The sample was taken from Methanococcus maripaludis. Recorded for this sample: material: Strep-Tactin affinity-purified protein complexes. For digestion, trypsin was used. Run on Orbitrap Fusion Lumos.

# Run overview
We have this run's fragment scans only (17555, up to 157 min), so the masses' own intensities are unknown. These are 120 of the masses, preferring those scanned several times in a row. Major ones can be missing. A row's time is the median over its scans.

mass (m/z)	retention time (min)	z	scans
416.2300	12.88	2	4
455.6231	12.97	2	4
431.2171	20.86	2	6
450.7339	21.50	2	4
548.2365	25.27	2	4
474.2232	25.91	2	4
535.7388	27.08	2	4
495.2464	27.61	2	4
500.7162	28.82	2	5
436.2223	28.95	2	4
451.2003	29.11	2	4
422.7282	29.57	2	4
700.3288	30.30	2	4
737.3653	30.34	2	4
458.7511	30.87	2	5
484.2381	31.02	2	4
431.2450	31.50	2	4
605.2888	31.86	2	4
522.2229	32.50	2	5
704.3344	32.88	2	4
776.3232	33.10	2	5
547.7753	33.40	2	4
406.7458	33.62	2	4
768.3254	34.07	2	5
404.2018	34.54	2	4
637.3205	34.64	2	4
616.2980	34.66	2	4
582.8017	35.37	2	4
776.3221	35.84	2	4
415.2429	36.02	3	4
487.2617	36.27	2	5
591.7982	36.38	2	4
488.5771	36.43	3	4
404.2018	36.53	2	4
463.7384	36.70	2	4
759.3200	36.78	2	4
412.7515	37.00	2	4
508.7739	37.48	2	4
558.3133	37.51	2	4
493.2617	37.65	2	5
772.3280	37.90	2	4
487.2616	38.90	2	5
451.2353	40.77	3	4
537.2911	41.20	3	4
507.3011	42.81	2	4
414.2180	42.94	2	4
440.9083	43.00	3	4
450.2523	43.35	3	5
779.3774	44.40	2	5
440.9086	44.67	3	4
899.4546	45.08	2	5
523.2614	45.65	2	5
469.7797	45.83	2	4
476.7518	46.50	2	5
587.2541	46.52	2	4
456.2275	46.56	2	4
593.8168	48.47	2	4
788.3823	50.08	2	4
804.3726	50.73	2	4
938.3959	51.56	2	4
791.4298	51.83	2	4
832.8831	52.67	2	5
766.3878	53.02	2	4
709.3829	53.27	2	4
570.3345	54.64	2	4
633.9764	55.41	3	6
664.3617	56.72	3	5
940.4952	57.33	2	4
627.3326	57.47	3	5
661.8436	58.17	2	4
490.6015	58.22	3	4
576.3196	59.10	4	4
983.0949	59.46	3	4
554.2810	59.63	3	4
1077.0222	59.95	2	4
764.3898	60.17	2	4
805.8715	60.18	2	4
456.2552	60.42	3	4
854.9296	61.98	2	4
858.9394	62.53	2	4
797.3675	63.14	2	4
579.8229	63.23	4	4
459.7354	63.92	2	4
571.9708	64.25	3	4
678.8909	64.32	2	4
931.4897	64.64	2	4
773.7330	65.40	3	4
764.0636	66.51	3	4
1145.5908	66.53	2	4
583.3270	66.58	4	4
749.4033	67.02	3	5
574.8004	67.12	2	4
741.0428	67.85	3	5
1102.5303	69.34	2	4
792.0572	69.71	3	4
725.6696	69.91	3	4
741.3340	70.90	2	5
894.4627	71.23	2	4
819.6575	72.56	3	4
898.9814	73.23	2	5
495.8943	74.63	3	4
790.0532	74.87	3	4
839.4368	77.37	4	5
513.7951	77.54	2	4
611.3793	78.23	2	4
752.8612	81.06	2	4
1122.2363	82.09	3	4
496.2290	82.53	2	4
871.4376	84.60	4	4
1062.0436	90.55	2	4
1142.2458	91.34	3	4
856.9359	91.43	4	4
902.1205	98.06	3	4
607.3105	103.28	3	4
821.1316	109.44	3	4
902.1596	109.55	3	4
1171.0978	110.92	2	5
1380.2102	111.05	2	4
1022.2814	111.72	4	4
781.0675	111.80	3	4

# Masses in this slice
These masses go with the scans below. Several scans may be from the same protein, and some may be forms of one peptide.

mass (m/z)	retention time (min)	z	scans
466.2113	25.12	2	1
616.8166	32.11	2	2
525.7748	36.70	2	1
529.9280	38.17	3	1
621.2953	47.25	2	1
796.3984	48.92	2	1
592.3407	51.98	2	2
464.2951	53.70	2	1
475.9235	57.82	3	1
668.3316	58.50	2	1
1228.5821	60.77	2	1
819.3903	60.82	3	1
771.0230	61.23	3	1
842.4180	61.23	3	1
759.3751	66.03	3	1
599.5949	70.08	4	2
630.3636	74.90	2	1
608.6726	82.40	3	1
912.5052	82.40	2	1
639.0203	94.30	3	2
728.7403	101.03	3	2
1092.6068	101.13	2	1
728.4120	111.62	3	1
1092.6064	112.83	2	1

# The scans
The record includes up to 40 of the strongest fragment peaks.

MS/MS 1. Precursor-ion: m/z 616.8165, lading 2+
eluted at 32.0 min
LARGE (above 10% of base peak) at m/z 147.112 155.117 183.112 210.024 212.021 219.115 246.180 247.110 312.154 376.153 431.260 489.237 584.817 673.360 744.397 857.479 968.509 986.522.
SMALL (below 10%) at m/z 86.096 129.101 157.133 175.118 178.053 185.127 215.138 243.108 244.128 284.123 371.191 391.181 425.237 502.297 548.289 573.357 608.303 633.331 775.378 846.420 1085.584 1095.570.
Possible sequences:
  M[+15.9949]VELAGNAGQVK: 0.99
Matched peaks:
86.096: L/I immonium
129.101: y1-H2O
147.112: y1
157.133: int(LA-CO)
183.112: b2-CH4SO
185.127: int(LA)
219.115: a2
243.108: int(AGN)
246.180: y2
247.110: b2
312.154: b3-CH4SO
371.191: int(ELAG)
376.153: b3
425.237: b4-CH4SO
431.260: y4
489.237: b4
502.297: y5
584.817: p-CH4SO++
608.303: p-NH3++
673.360: y7
744.397: y8
857.479: y9
968.509: y10-H2O
986.522: y10
1085.584: y11

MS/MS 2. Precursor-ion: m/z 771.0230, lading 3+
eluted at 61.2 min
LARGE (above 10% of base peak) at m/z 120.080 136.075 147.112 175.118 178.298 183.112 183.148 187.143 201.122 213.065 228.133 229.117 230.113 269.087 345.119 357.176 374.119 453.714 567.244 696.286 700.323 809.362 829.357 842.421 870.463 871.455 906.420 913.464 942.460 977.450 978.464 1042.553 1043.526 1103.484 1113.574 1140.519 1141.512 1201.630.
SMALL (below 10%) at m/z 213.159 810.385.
Possible sequences:
  DLQVDEEITQYAPLEGSM[+15.9949]EK: 0.99
Matched peaks:
136.075: Y immonium
147.112: y1
201.122: a2
228.133: int(QV)
229.117: b2
230.113: int(TQ)
357.176: b3
374.119: int(DEE)
453.714: y8++
567.244: y5
696.286: y6
700.323: b6
809.362: y7
829.357: b7
842.421: y8-CH4SO
906.420: y8
913.464: y9-CH4SO
977.450: y9
1140.519: y10

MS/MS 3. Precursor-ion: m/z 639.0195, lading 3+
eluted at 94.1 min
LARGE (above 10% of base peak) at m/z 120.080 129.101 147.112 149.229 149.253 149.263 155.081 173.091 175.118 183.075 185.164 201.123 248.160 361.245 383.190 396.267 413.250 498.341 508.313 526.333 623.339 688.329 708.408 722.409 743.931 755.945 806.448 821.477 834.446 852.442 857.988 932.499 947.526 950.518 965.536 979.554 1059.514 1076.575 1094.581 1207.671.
Possible sequences:
  EADLARPVIEVVDFLTK: 0.99
Matched peaks:
120.080: F immonium
129.101: y1-H2O
147.112: y1
173.091: a2
183.075: b2-H2O
248.160: y2
361.245: y3
508.313: y4
623.339: y5
708.408: y12++
722.409: y6
743.931: y13++
821.477: y7
834.446: b15++
852.442: b8
857.988: y15++
932.499: y8-H2O
947.526: b9-H2O
950.518: y8
965.536: b9
1076.575: b10-H2O
1094.581: b10

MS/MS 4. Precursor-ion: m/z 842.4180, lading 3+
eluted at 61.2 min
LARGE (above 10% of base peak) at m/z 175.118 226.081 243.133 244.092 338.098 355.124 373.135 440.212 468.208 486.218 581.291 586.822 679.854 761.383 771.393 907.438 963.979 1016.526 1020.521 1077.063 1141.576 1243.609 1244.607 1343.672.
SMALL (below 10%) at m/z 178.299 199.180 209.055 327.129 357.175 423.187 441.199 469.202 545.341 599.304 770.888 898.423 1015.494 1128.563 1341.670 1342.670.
Possible sequences:
  ENEILLEYYGERPSTGEVSLAR: 0.50
  ENEILIEYYGERPSTGEVSLAR: 0.50
I/L variants: identical fragment masses.
Matched peaks (top candidate):
175.118: y1
226.081: b2-H2O
243.133: int(EI)
244.092: b2
355.124: b3-H2O
357.175: int(NEI)
373.135: b3
468.208: b4-H2O
486.218: b4
545.341: y5
581.291: b5-H2O
586.822: y11++
599.304: b5
679.854: y13++
761.383: y14++
907.438: y16++
963.979: y17++
1016.526: y10
1020.521: y18++
1077.063: y19++
1141.576: y20++
1341.670: y13-NH3
1342.670: y13-NH3 isotope
1343.672: y13-NH3 2nd isotope

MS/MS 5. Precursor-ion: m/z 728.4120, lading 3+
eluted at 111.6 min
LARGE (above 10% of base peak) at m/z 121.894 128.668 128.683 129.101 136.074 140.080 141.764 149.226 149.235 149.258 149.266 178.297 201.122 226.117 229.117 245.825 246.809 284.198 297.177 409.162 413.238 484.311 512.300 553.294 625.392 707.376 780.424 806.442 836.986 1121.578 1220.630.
Possible sequences:
  VELGIIPQIVDTVVFIENGK: 0.90
Matched peaks:
129.101: y1-H2O
201.122: a2
229.117: b2
284.198: int(LGI)
413.238: int(ELGI)
484.311: a5
512.300: b5
553.294: int(PQIVD)
625.392: b6
707.376: y6
806.442: y7
1121.578: y10
1220.630: y11

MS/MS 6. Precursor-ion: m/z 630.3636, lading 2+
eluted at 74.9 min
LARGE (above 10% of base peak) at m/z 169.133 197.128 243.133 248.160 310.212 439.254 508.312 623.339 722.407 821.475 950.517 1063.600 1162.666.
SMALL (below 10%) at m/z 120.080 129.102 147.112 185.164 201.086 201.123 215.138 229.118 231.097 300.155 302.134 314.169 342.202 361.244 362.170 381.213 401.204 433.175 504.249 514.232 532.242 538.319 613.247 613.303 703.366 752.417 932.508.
Relative to scan 3, this peptide measures about 655.32 Da lighter. The peaks in common include scan 3's y1, y2, y3, y4, y5, y6, y7 and y8. Moved by the same mass: scan 3's b9 to 310.212 (b3 here), b10 to 439.254 (b4 here).
Possible sequences:
  PVIEVVDFLTK: 0.99
Matched peaks:
120.080: F immonium
129.102: y1-H2O
147.112: y1
169.133: a2
197.128: b2
201.123: int(EV-CO)
215.138: int(LT)
229.118: int(EV)
243.133: int(IE)
248.160: y2
310.212: b3
314.169: int(VVD)
342.202: int(VIE)
361.244: y3
362.170: int(VDF)
439.254: b4
508.312: y4
538.319: b5
623.339: y5
722.407: y6
752.417: b7
821.475: y7
932.508: y8-H2O
950.517: y8
1063.600: y9
1162.666: y10

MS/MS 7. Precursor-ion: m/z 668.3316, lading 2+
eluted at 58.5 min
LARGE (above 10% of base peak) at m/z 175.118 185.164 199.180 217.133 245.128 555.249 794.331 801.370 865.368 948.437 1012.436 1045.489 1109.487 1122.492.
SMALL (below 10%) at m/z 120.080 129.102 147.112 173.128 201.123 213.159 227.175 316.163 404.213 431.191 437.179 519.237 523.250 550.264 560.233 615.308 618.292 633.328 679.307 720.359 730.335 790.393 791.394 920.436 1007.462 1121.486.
Possible sequences:
  LIPFADEIM[+15.9949]DR: 0.99
Matched peaks:
120.080: F immonium
175.118: y1
199.180: a2
217.133: int(PF-CO)
227.175: b2
245.128: int(PF)
316.163: int(PFA)
431.191: int(PFAD)
437.179: y3
523.250: y9-CH4SO++
550.264: y4
555.249: y9++
560.233: int(PFADE)
615.308: y5-CH4SO
679.307: y5
730.335: y6-CH4SO
794.331: y6
801.370: y7-CH4SO
865.368: y7
948.437: y8-CH4SO
1012.436: y8
1045.489: y9-CH4SO
1109.487: y9

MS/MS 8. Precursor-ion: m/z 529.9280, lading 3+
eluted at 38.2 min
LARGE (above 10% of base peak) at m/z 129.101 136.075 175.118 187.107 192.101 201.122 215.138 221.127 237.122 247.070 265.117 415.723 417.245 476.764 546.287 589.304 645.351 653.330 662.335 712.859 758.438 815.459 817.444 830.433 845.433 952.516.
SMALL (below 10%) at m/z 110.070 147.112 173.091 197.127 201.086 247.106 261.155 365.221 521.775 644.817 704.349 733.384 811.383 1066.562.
Possible sequences:
  YTEQNHGLVEIER: 0.99
Matched peaks:
110.070: H immonium
136.075: Y immonium
175.118: y1
237.122: a2
247.106: b2-H2O
265.117: b2
417.245: y3
476.764: y8++
546.287: y4
589.304: y10-NH3++
645.351: y5
653.330: y11-H2O++
662.335: y11++
704.349: y12-NH3++
712.859: y12++
758.438: y6
815.459: y7
952.516: y8
1066.562: y9

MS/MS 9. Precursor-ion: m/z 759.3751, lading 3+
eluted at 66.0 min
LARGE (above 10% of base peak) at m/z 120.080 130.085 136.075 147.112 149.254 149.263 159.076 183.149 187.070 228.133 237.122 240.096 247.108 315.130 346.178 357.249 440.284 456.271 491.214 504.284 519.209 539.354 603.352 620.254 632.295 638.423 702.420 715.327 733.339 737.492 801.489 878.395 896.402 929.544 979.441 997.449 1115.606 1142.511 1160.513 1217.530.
Possible sequences:
  TPEYEIYTYGEQVVVM[+15.9949]PIK at M+1: 0.98
Matched peaks:
130.085: y1-NH3
136.075: Y immonium
147.112: y1
159.076: int(GE-CO)
187.070: int(GE)
228.133: int(QV)
247.108: int(VM[+15.9949])
315.130: int(GEQ)
346.178: int(VVM[+15.9949])
357.249: y3
440.284: y4-CH4SO
491.214: b4
504.284: y4
519.209: int(PEYE)
539.354: y5-CH4SO
603.352: y5
620.254: b5
632.295: int(PEYEI)
638.423: y6-CH4SO
702.420: y6
715.327: b6-H2O
733.339: b6
737.492: y7-CH4SO
801.489: y7
878.395: b7-H2O
896.402: b7
929.544: y8
979.441: b8-H2O
997.449: b8
1115.606: y10
1142.511: b9-H2O
1160.513: b9
1217.530: b10

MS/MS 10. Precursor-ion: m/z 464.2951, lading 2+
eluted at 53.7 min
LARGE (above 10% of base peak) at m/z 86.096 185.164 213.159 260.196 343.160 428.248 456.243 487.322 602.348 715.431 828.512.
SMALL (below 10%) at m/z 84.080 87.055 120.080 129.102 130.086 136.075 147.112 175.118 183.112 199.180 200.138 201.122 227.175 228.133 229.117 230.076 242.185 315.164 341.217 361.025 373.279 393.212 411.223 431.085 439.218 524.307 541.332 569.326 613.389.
Possible sequences:
  VIIDNILK: 0.99
Matched peaks:
84.080: K-NH3 immonium
86.096: L/I immonium
87.055: N immonium
129.102: y1-H2O
130.086: y1-NH3
147.112: y1
185.164: a2
199.180: int(II-CO)
200.138: int(NI-CO)
201.122: int(ID-CO)
213.159: b2
227.175: int(II)
228.133: int(NI)
229.117: int(ID)
230.076: int(DN)
242.185: y2-H2O
260.196: y2
341.217: int(NIL)
343.160: int(IDN)
373.279: y3
456.243: int(IIDN)
487.322: y4
602.348: y5
715.431: y6
828.512: y7

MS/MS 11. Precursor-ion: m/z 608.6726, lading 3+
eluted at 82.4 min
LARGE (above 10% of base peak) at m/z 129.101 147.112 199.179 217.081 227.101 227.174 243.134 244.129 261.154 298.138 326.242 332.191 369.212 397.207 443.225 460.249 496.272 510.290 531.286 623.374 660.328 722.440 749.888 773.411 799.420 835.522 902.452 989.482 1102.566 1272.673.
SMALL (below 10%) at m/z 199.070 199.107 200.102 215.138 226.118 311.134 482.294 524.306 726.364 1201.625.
Possible sequences:
  IIVPEAVISELEAQANK: 0.99
Matched peaks:
129.101: y1-H2O
147.112: y1
199.070: int(SE-H2O)
199.107: int(PE-CO)
199.179: a2
200.102: int(AQ)
215.138: int(EL-CO)
217.081: int(SE)
227.101: int(PE)
227.174: b2
243.134: int(EL)
244.129: y2-NH3
261.154: y2
298.138: int(PEA)
326.242: b3
332.191: y3
397.207: int(VPEA)
443.225: y4-NH3
460.249: y4
510.290: int(PEAVI)
531.286: y5
623.374: b6
660.328: y6
722.440: b7
749.888: y14++
773.411: y7
799.420: y15++
835.522: b8
902.452: y8
989.482: y9
1102.566: y10
1201.625: y11
1272.673: y12

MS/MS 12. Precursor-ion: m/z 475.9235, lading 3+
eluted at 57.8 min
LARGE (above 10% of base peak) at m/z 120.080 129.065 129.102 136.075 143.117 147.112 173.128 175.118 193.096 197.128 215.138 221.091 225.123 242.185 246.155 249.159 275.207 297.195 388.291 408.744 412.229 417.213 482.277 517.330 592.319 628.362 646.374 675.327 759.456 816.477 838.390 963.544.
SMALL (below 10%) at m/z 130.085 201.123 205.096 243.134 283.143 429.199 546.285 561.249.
Possible sequences:
  EIGYFGIEELKK: 0.99
Matched peaks:
120.080: F immonium
129.102: y1-H2O
130.085: y1-NH3
136.075: Y immonium
147.112: y1
193.096: int(GY-CO)
205.096: int(FG)
215.138: a2
221.091: int(GY)
225.123: b2-H2O
242.185: int(LK)
243.134: b2
275.207: y2
388.291: y3
408.744: y7++
429.199: int(GIEE)
482.277: y8++
517.330: y4
592.319: y10++
628.362: y5-H2O
646.374: y5
759.456: y6
816.477: y7
963.544: y8

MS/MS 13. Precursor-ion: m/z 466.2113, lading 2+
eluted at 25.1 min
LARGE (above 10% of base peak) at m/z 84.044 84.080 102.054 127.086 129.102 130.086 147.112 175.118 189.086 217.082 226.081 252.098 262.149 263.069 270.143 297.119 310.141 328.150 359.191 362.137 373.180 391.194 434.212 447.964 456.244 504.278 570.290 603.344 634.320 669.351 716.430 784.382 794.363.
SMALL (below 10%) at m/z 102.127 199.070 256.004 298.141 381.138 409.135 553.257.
Possible sequences:
  M[+15.9949]DVNPPDK: 0.99
Matched peaks:
84.080: K-NH3 immonium
129.102: y1-H2O
130.086: y1-NH3
147.112: y1
199.070: b2-CH4SO
263.069: b2
298.141: b3-CH4SO
310.141: int(PPD)
359.191: y3
362.137: b3
434.212: p-CH4SO++
456.244: y4
553.257: y5-NH3
570.290: y5
669.351: y6
784.382: y7

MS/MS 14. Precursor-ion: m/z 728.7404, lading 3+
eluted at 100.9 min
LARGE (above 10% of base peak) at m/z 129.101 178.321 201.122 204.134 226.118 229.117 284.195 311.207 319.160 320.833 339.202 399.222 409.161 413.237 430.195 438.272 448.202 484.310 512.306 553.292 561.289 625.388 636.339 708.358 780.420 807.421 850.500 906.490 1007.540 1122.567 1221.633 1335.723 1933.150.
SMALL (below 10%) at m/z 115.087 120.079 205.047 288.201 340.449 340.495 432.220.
Relative to scan 5, the neutral mass is about 0.99 Da heavier. The peaks in common include scan 5's b2, b5 and b6. Shifted by that mass: scan 5's y6 to 708.358, y7 to 807.421, y10 to 1122.567, y11 to 1221.633.
Possible sequences:
  VELGIIPQIVDTVVFIEN[+0.9840]GK: 0.99
Matched peaks:
120.079: F immonium
129.101: y1-H2O
201.122: a2
204.134: y2
226.118: int(PQ)
229.117: b2
284.195: int(LGI)
319.160: y3
339.202: int(IPQ)
399.222: b4
413.237: int(ELGI)
430.195: y4-H2O
438.272: int(PQIV)
448.202: y4
484.310: a5
512.306: b5
553.292: int(PQIVD)
561.289: y5
625.388: b6
708.358: y6
780.420: y14++
807.421: y7
850.500: b8
906.490: y8
1007.540: y9
1122.567: y10
1221.633: y11

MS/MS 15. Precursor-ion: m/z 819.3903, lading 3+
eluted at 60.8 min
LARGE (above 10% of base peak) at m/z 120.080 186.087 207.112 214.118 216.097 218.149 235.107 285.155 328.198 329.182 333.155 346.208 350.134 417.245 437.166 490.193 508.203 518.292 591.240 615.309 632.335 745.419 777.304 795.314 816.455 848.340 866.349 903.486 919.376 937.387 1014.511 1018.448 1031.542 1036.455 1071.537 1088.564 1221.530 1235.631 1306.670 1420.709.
Possible sequences:
  SFDSATGEAAVNAFGQSAINTAQAK: 0.99
Matched peaks:
120.080: F immonium
186.087: int(NA)
207.112: a2
214.118: int(VN)
216.097: int(QS)
218.149: y2
235.107: b2
285.155: int(AVN)
328.198: y3-H2O
329.182: y3-NH3
333.155: int(NAF)
346.208: y3
350.134: b3
417.245: y4
437.166: b4
490.193: b5-H2O
508.203: b5
518.292: y5
591.240: b6-H2O
615.309: y6-NH3
632.335: y6
745.419: y7
777.304: b8-H2O
795.314: b8
816.455: y8
848.340: b9-H2O
866.349: b9
903.486: y9
919.376: b10-H2O
937.387: b10
1014.511: y10-NH3
1018.448: b11-H2O
1031.542: y10
1036.455: b11
1071.537: y11-NH3
1088.564: y11
1221.530: b13
1235.631: y12
1306.670: y13
1420.709: y14

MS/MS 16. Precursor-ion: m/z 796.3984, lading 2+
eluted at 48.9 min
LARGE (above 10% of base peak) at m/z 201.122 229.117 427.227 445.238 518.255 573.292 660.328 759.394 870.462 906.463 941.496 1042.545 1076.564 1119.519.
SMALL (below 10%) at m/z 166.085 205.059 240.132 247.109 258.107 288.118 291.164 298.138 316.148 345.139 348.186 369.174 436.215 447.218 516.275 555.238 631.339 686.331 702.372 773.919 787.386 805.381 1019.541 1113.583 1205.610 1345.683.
Possible sequences:
  LDSAEGIFVSGAPGSGK: 0.99
Matched peaks:
201.122: a2
229.117: b2
258.107: int(AEG)
288.118: int(SAE)
291.164: y3
298.138: b3-H2O
316.148: b3
345.139: int(SAEG)
348.186: y4
369.174: b4-H2O
427.227: y5-H2O
445.238: y5
447.218: int(EGIF)
516.275: y6
555.238: b6-H2O
573.292: y7
660.328: y8
686.331: b7
759.394: y9
787.386: p-H2O++
906.463: y10
1019.541: y11
1076.564: y12
1205.610: y13

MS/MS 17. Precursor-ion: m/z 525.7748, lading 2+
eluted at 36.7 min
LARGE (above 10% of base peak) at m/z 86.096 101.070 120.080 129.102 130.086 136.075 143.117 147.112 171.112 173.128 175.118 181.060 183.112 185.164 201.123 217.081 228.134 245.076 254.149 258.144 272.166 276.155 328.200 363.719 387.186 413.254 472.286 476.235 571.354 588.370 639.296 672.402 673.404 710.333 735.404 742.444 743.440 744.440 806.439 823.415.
Possible sequences:
  GAVLAYAEEK: 0.99
Matched peaks:
86.096: L/I immonium
101.070: a2
129.102: y1-H2O
130.086: y1-NH3
136.075: Y immonium
143.117: int(AV-CO)
147.112: y1
171.112: int(AV)
228.134: b3
258.144: y2-H2O
276.155: y2
387.186: y3-H2O
476.235: y4
639.296: y5
710.333: y6
823.415: y7

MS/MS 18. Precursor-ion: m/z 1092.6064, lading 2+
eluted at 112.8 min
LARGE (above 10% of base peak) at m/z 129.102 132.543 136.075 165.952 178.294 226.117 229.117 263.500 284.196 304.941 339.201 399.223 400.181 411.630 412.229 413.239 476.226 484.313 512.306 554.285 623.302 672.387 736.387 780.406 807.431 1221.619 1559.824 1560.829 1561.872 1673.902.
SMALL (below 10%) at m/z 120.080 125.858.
The same neutral mass as scan 14, at another charge, but 12 min later. Recurring here: scan 14's b2, b4, b5, y7, y11 and y14++.
Possible sequences:
  VELGIIPQIVDTVVFIEN[+0.9840]GK: 0.70
Matched peaks:
120.080: F immonium
129.102: y1-H2O
229.117: b2
284.196: int(LGI)
339.201: int(IPQ)
399.223: b4
413.239: int(ELGI)
484.313: a5
512.306: b5
780.406: y14++
807.431: y7
1221.619: y11
1559.824: y14
1560.829: y14 isotope

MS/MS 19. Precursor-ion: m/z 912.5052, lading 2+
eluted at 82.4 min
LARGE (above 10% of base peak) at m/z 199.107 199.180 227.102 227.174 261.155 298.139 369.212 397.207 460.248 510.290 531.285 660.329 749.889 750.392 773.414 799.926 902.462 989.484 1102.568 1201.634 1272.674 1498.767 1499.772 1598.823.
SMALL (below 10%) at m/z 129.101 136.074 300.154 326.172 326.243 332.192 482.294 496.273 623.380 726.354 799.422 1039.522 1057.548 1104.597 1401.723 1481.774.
Same neutral mass as scan 11, at another charge and at about the same time. Shared peaks include scan 11's y7, y8, y9, y10, y11, y12, y14++ and y15++.
Possible sequences:
  IIVPEAVISELEAQANK: 0.99
Matched peaks:
129.101: y1-H2O
199.107: int(PE-CO)
199.180: a2
227.102: int(PE)
227.174: b2
261.155: y2
298.139: int(PEA)
300.154: int(EAV)
326.172: int(VPE)
326.243: b3
332.192: y3
397.207: int(VPEA)
460.248: y4
510.290: int(PEAVI)
531.285: y5
623.380: b6
660.329: y6
749.889: y14++
750.392: y14++ isotope
773.414: y7
799.422: y15++
799.926: y15++ isotope
902.462: y8
989.484: y9
1102.568: y10
1201.634: y11
1272.674: y12
1401.723: y13
1498.767: y14
1499.772: y14 isotope

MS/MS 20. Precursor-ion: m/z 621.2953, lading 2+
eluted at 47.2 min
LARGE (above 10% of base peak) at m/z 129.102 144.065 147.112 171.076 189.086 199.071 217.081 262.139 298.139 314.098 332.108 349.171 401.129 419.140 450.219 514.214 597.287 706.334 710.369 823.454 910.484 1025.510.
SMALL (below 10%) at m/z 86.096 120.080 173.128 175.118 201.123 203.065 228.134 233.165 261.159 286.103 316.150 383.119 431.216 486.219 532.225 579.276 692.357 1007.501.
Possible sequences:
  DTDSILFTSDK: 0.99
Matched peaks:
86.096: L/I immonium
120.080: F immonium
129.102: y1-H2O
147.112: y1
173.128: int(SI-CO)
189.086: a2
199.071: b2-H2O
201.123: int(SI)
203.065: int(DS)
217.081: b2
233.165: int(LF-CO)
261.159: int(LF)
262.139: y2
298.139: int(DSI-H2O)
314.098: b3-H2O
316.150: int(DSI)
332.108: b3
349.171: y3
401.129: b4-H2O
419.140: b4
450.219: y4
514.214: b5-H2O
532.225: b5
579.276: y5-H2O
597.287: y5
692.357: y6-H2O
710.369: y6
823.454: y7
910.484: y8
1007.501: y9-H2O
1025.510: y9

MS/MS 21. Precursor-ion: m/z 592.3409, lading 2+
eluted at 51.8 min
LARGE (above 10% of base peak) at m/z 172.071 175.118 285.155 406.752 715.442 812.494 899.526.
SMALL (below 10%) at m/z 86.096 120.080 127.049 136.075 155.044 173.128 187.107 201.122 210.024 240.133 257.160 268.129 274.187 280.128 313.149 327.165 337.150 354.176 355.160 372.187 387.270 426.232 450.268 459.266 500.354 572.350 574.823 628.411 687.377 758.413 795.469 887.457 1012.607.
Possible sequences:
  GNLSPSQLLVR: 0.99
Matched peaks:
86.096: L/I immonium
155.044: b2-NH3
172.071: b2
173.128: int(LS-CO)
175.118: y1
201.122: int(LS)
257.160: a3
268.129: b3-NH3
274.187: y2
285.155: b3
313.149: int(PSQ)
354.176: b4-H2O
355.160: b4-NH3
372.187: b4
387.270: y3
406.752: y7++
426.232: int(PSQL)
450.268: y8++
500.354: y4
628.411: y5
715.442: y6
795.469: y7-NH3
812.494: y7
899.526: y8
1012.607: y9

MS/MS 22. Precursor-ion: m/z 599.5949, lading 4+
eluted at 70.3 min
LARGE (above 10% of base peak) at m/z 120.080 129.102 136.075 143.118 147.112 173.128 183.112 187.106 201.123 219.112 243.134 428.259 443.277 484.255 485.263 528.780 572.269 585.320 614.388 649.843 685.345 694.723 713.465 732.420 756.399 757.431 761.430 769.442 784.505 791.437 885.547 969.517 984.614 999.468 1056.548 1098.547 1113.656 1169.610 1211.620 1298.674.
Possible sequences:
  ISIARPPFSEALEVTAVRPITK: 0.99
Matched peaks:
120.080: F immonium
129.102: y1-H2O
147.112: y1
173.128: a2
183.112: b2-H2O
201.123: b2
243.134: int(LE)
428.259: int(SIAR)
443.277: y8++
585.320: b11++
694.723: y19+++
713.465: y6
732.420: y20+++
757.431: y14++
761.430: y21+++
784.505: y7
885.547: y8
984.614: y9
1113.656: y10

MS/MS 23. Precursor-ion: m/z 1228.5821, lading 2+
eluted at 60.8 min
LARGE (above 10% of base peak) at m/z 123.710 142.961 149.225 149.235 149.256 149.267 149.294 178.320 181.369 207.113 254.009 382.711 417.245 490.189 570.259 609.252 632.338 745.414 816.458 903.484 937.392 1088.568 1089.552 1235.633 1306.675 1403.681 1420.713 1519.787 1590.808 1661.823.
The same neutral mass as scan 15, in a different charge state and at about the same time. Recurring here: that scan's y6, y7, y8, y9, y11, y12, y13 and y14.
Possible sequences:
  SFDSATGEAAVNAFGQSAINTAQAK: 0.99
Matched peaks:
207.113: a2
417.245: y4
490.189: b5-H2O
609.252: b6
632.338: y6
745.414: y7
816.458: y8
903.484: y9
937.392: b10
1088.568: y11
1235.633: y12
1306.675: y13
1403.681: y14-NH3
1420.713: y14
1519.787: y15
1590.808: y16

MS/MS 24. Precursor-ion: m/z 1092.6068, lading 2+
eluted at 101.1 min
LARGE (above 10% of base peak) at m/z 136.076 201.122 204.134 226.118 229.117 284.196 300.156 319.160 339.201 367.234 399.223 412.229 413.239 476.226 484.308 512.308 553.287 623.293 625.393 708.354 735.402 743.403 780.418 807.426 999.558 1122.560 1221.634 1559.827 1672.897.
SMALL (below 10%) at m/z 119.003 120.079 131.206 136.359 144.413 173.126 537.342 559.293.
The same neutral mass as scan 14, at another charge and at about the same time. Shared peaks include that scan's b6, y2, y3, y6, y7, y10, y11 and y14++.
Possible sequences:
  VELGIIPQIVDTVVFIEN[+0.9840]GK: 0.98
Matched peaks:
120.079: F immonium
201.122: a2
204.134: y2
226.118: int(PQ)
229.117: b2
284.196: int(LGI)
300.156: int(ELG)
319.160: y3
339.201: int(IPQ)
399.223: b4
413.239: int(ELGI)
484.308: a5
512.308: b5
625.393: b6
708.354: y6
780.418: y14++
807.426: y7
1122.560: y10
1221.634: y11
1559.827: y14
1672.897: y15

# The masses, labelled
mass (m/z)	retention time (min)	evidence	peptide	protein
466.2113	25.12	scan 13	M[+15.9949]DVNPPDK	fdhC
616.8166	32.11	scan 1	M[+15.9949]VELAGNAGQVK	fdhC
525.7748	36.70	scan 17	GAVLAYAEEK	ATPase (A0A7J9S0S8)
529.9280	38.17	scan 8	YTEQNHGLVEIER	ATPase (A0A7J9S0S8)
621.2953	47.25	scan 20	DTDSILFTSDK	ATPase (A0A7J9S0S8)
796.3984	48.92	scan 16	LDSAEGIFVSGAPGSGK	ATPase (A0A7J9S0S8)
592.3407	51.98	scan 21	GNLSPSQLLVR	fdhC
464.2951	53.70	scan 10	VIIDNILK	ATPase (A0A7J9S0S8)
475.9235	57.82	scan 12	EIGYFGIEELKK	ATPase (A0A7J9S0S8)
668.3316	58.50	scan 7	LIPFADEIM[+15.9949]DR	ATPase (A0A7J9S0S8)
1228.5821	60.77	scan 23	SFDSATGEAAVNAFGQSAINTAQAK	fdhC
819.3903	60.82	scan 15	SFDSATGEAAVNAFGQSAINTAQAK	fdhC
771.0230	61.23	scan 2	DLQVDEEITQYAPLEGSM[+15.9949]EK	ATPase (A0A7J9S0S8)
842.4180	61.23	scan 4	ENEILLEYYGERPSTGEVSLAR (I or L uncertain)	ATPase (A0A7J9S0S8)
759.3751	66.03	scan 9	TPEYEIYTYGEQVVVM[+15.9949]PIK at M+1	ATPase (A0A7J9S0S8)
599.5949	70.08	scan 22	ISIARPPFSEALEVTAVRPITK	ATPase (A0A7J9S0S8)
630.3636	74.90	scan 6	PVIEVVDFLTK	ATPase (A0A7J9S0S8)
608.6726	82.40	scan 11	IIVPEAVISELEAQANK	ATPase (A0A7J9S0S8)
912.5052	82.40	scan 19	IIVPEAVISELEAQANK	ATPase (A0A7J9S0S8)
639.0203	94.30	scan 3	EADLARPVIEVVDFLTK	ATPase (A0A7J9S0S8)
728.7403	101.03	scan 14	VELGIIPQIVDTVVFIEN[+0.9840]GK	ATPase (A0A7J9S0S8)
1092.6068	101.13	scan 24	VELGIIPQIVDTVVFIEN[+0.9840]GK	ATPase (A0A7J9S0S8)
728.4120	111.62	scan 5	VELGIIPQIVDTVVFIENGK	ATPase (A0A7J9S0S8)
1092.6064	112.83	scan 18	VELGIIPQIVDTVVFIEN[+0.9840]GK (uncertain)	ATPase (A0A7J9S0S8), if the peptide is right

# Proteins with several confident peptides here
- Scans 1, 13, 15, 21 and 23: 4 peptides of Formate/nitrite transporter (fdhC, Q877C9). These scans cover residues 1-31 and 135-159 of its 274 residues.
- Scans 2, 3, 4, 5, 6, 7, 8, 9, 10, 11, 12, 14, 16, 17, 19, 20, 22 and 24: 15 peptides of ATPase (HNP97_001589, A0A7J9S0S8). These scans cover residues 47-63, 66-77, 84-105, 119-129, 187-197, 202-222, 235-256, 272-288, 314-333, 390-409, 428-463 and 470-479 of its 630 residues. Scan 18 may belong here too.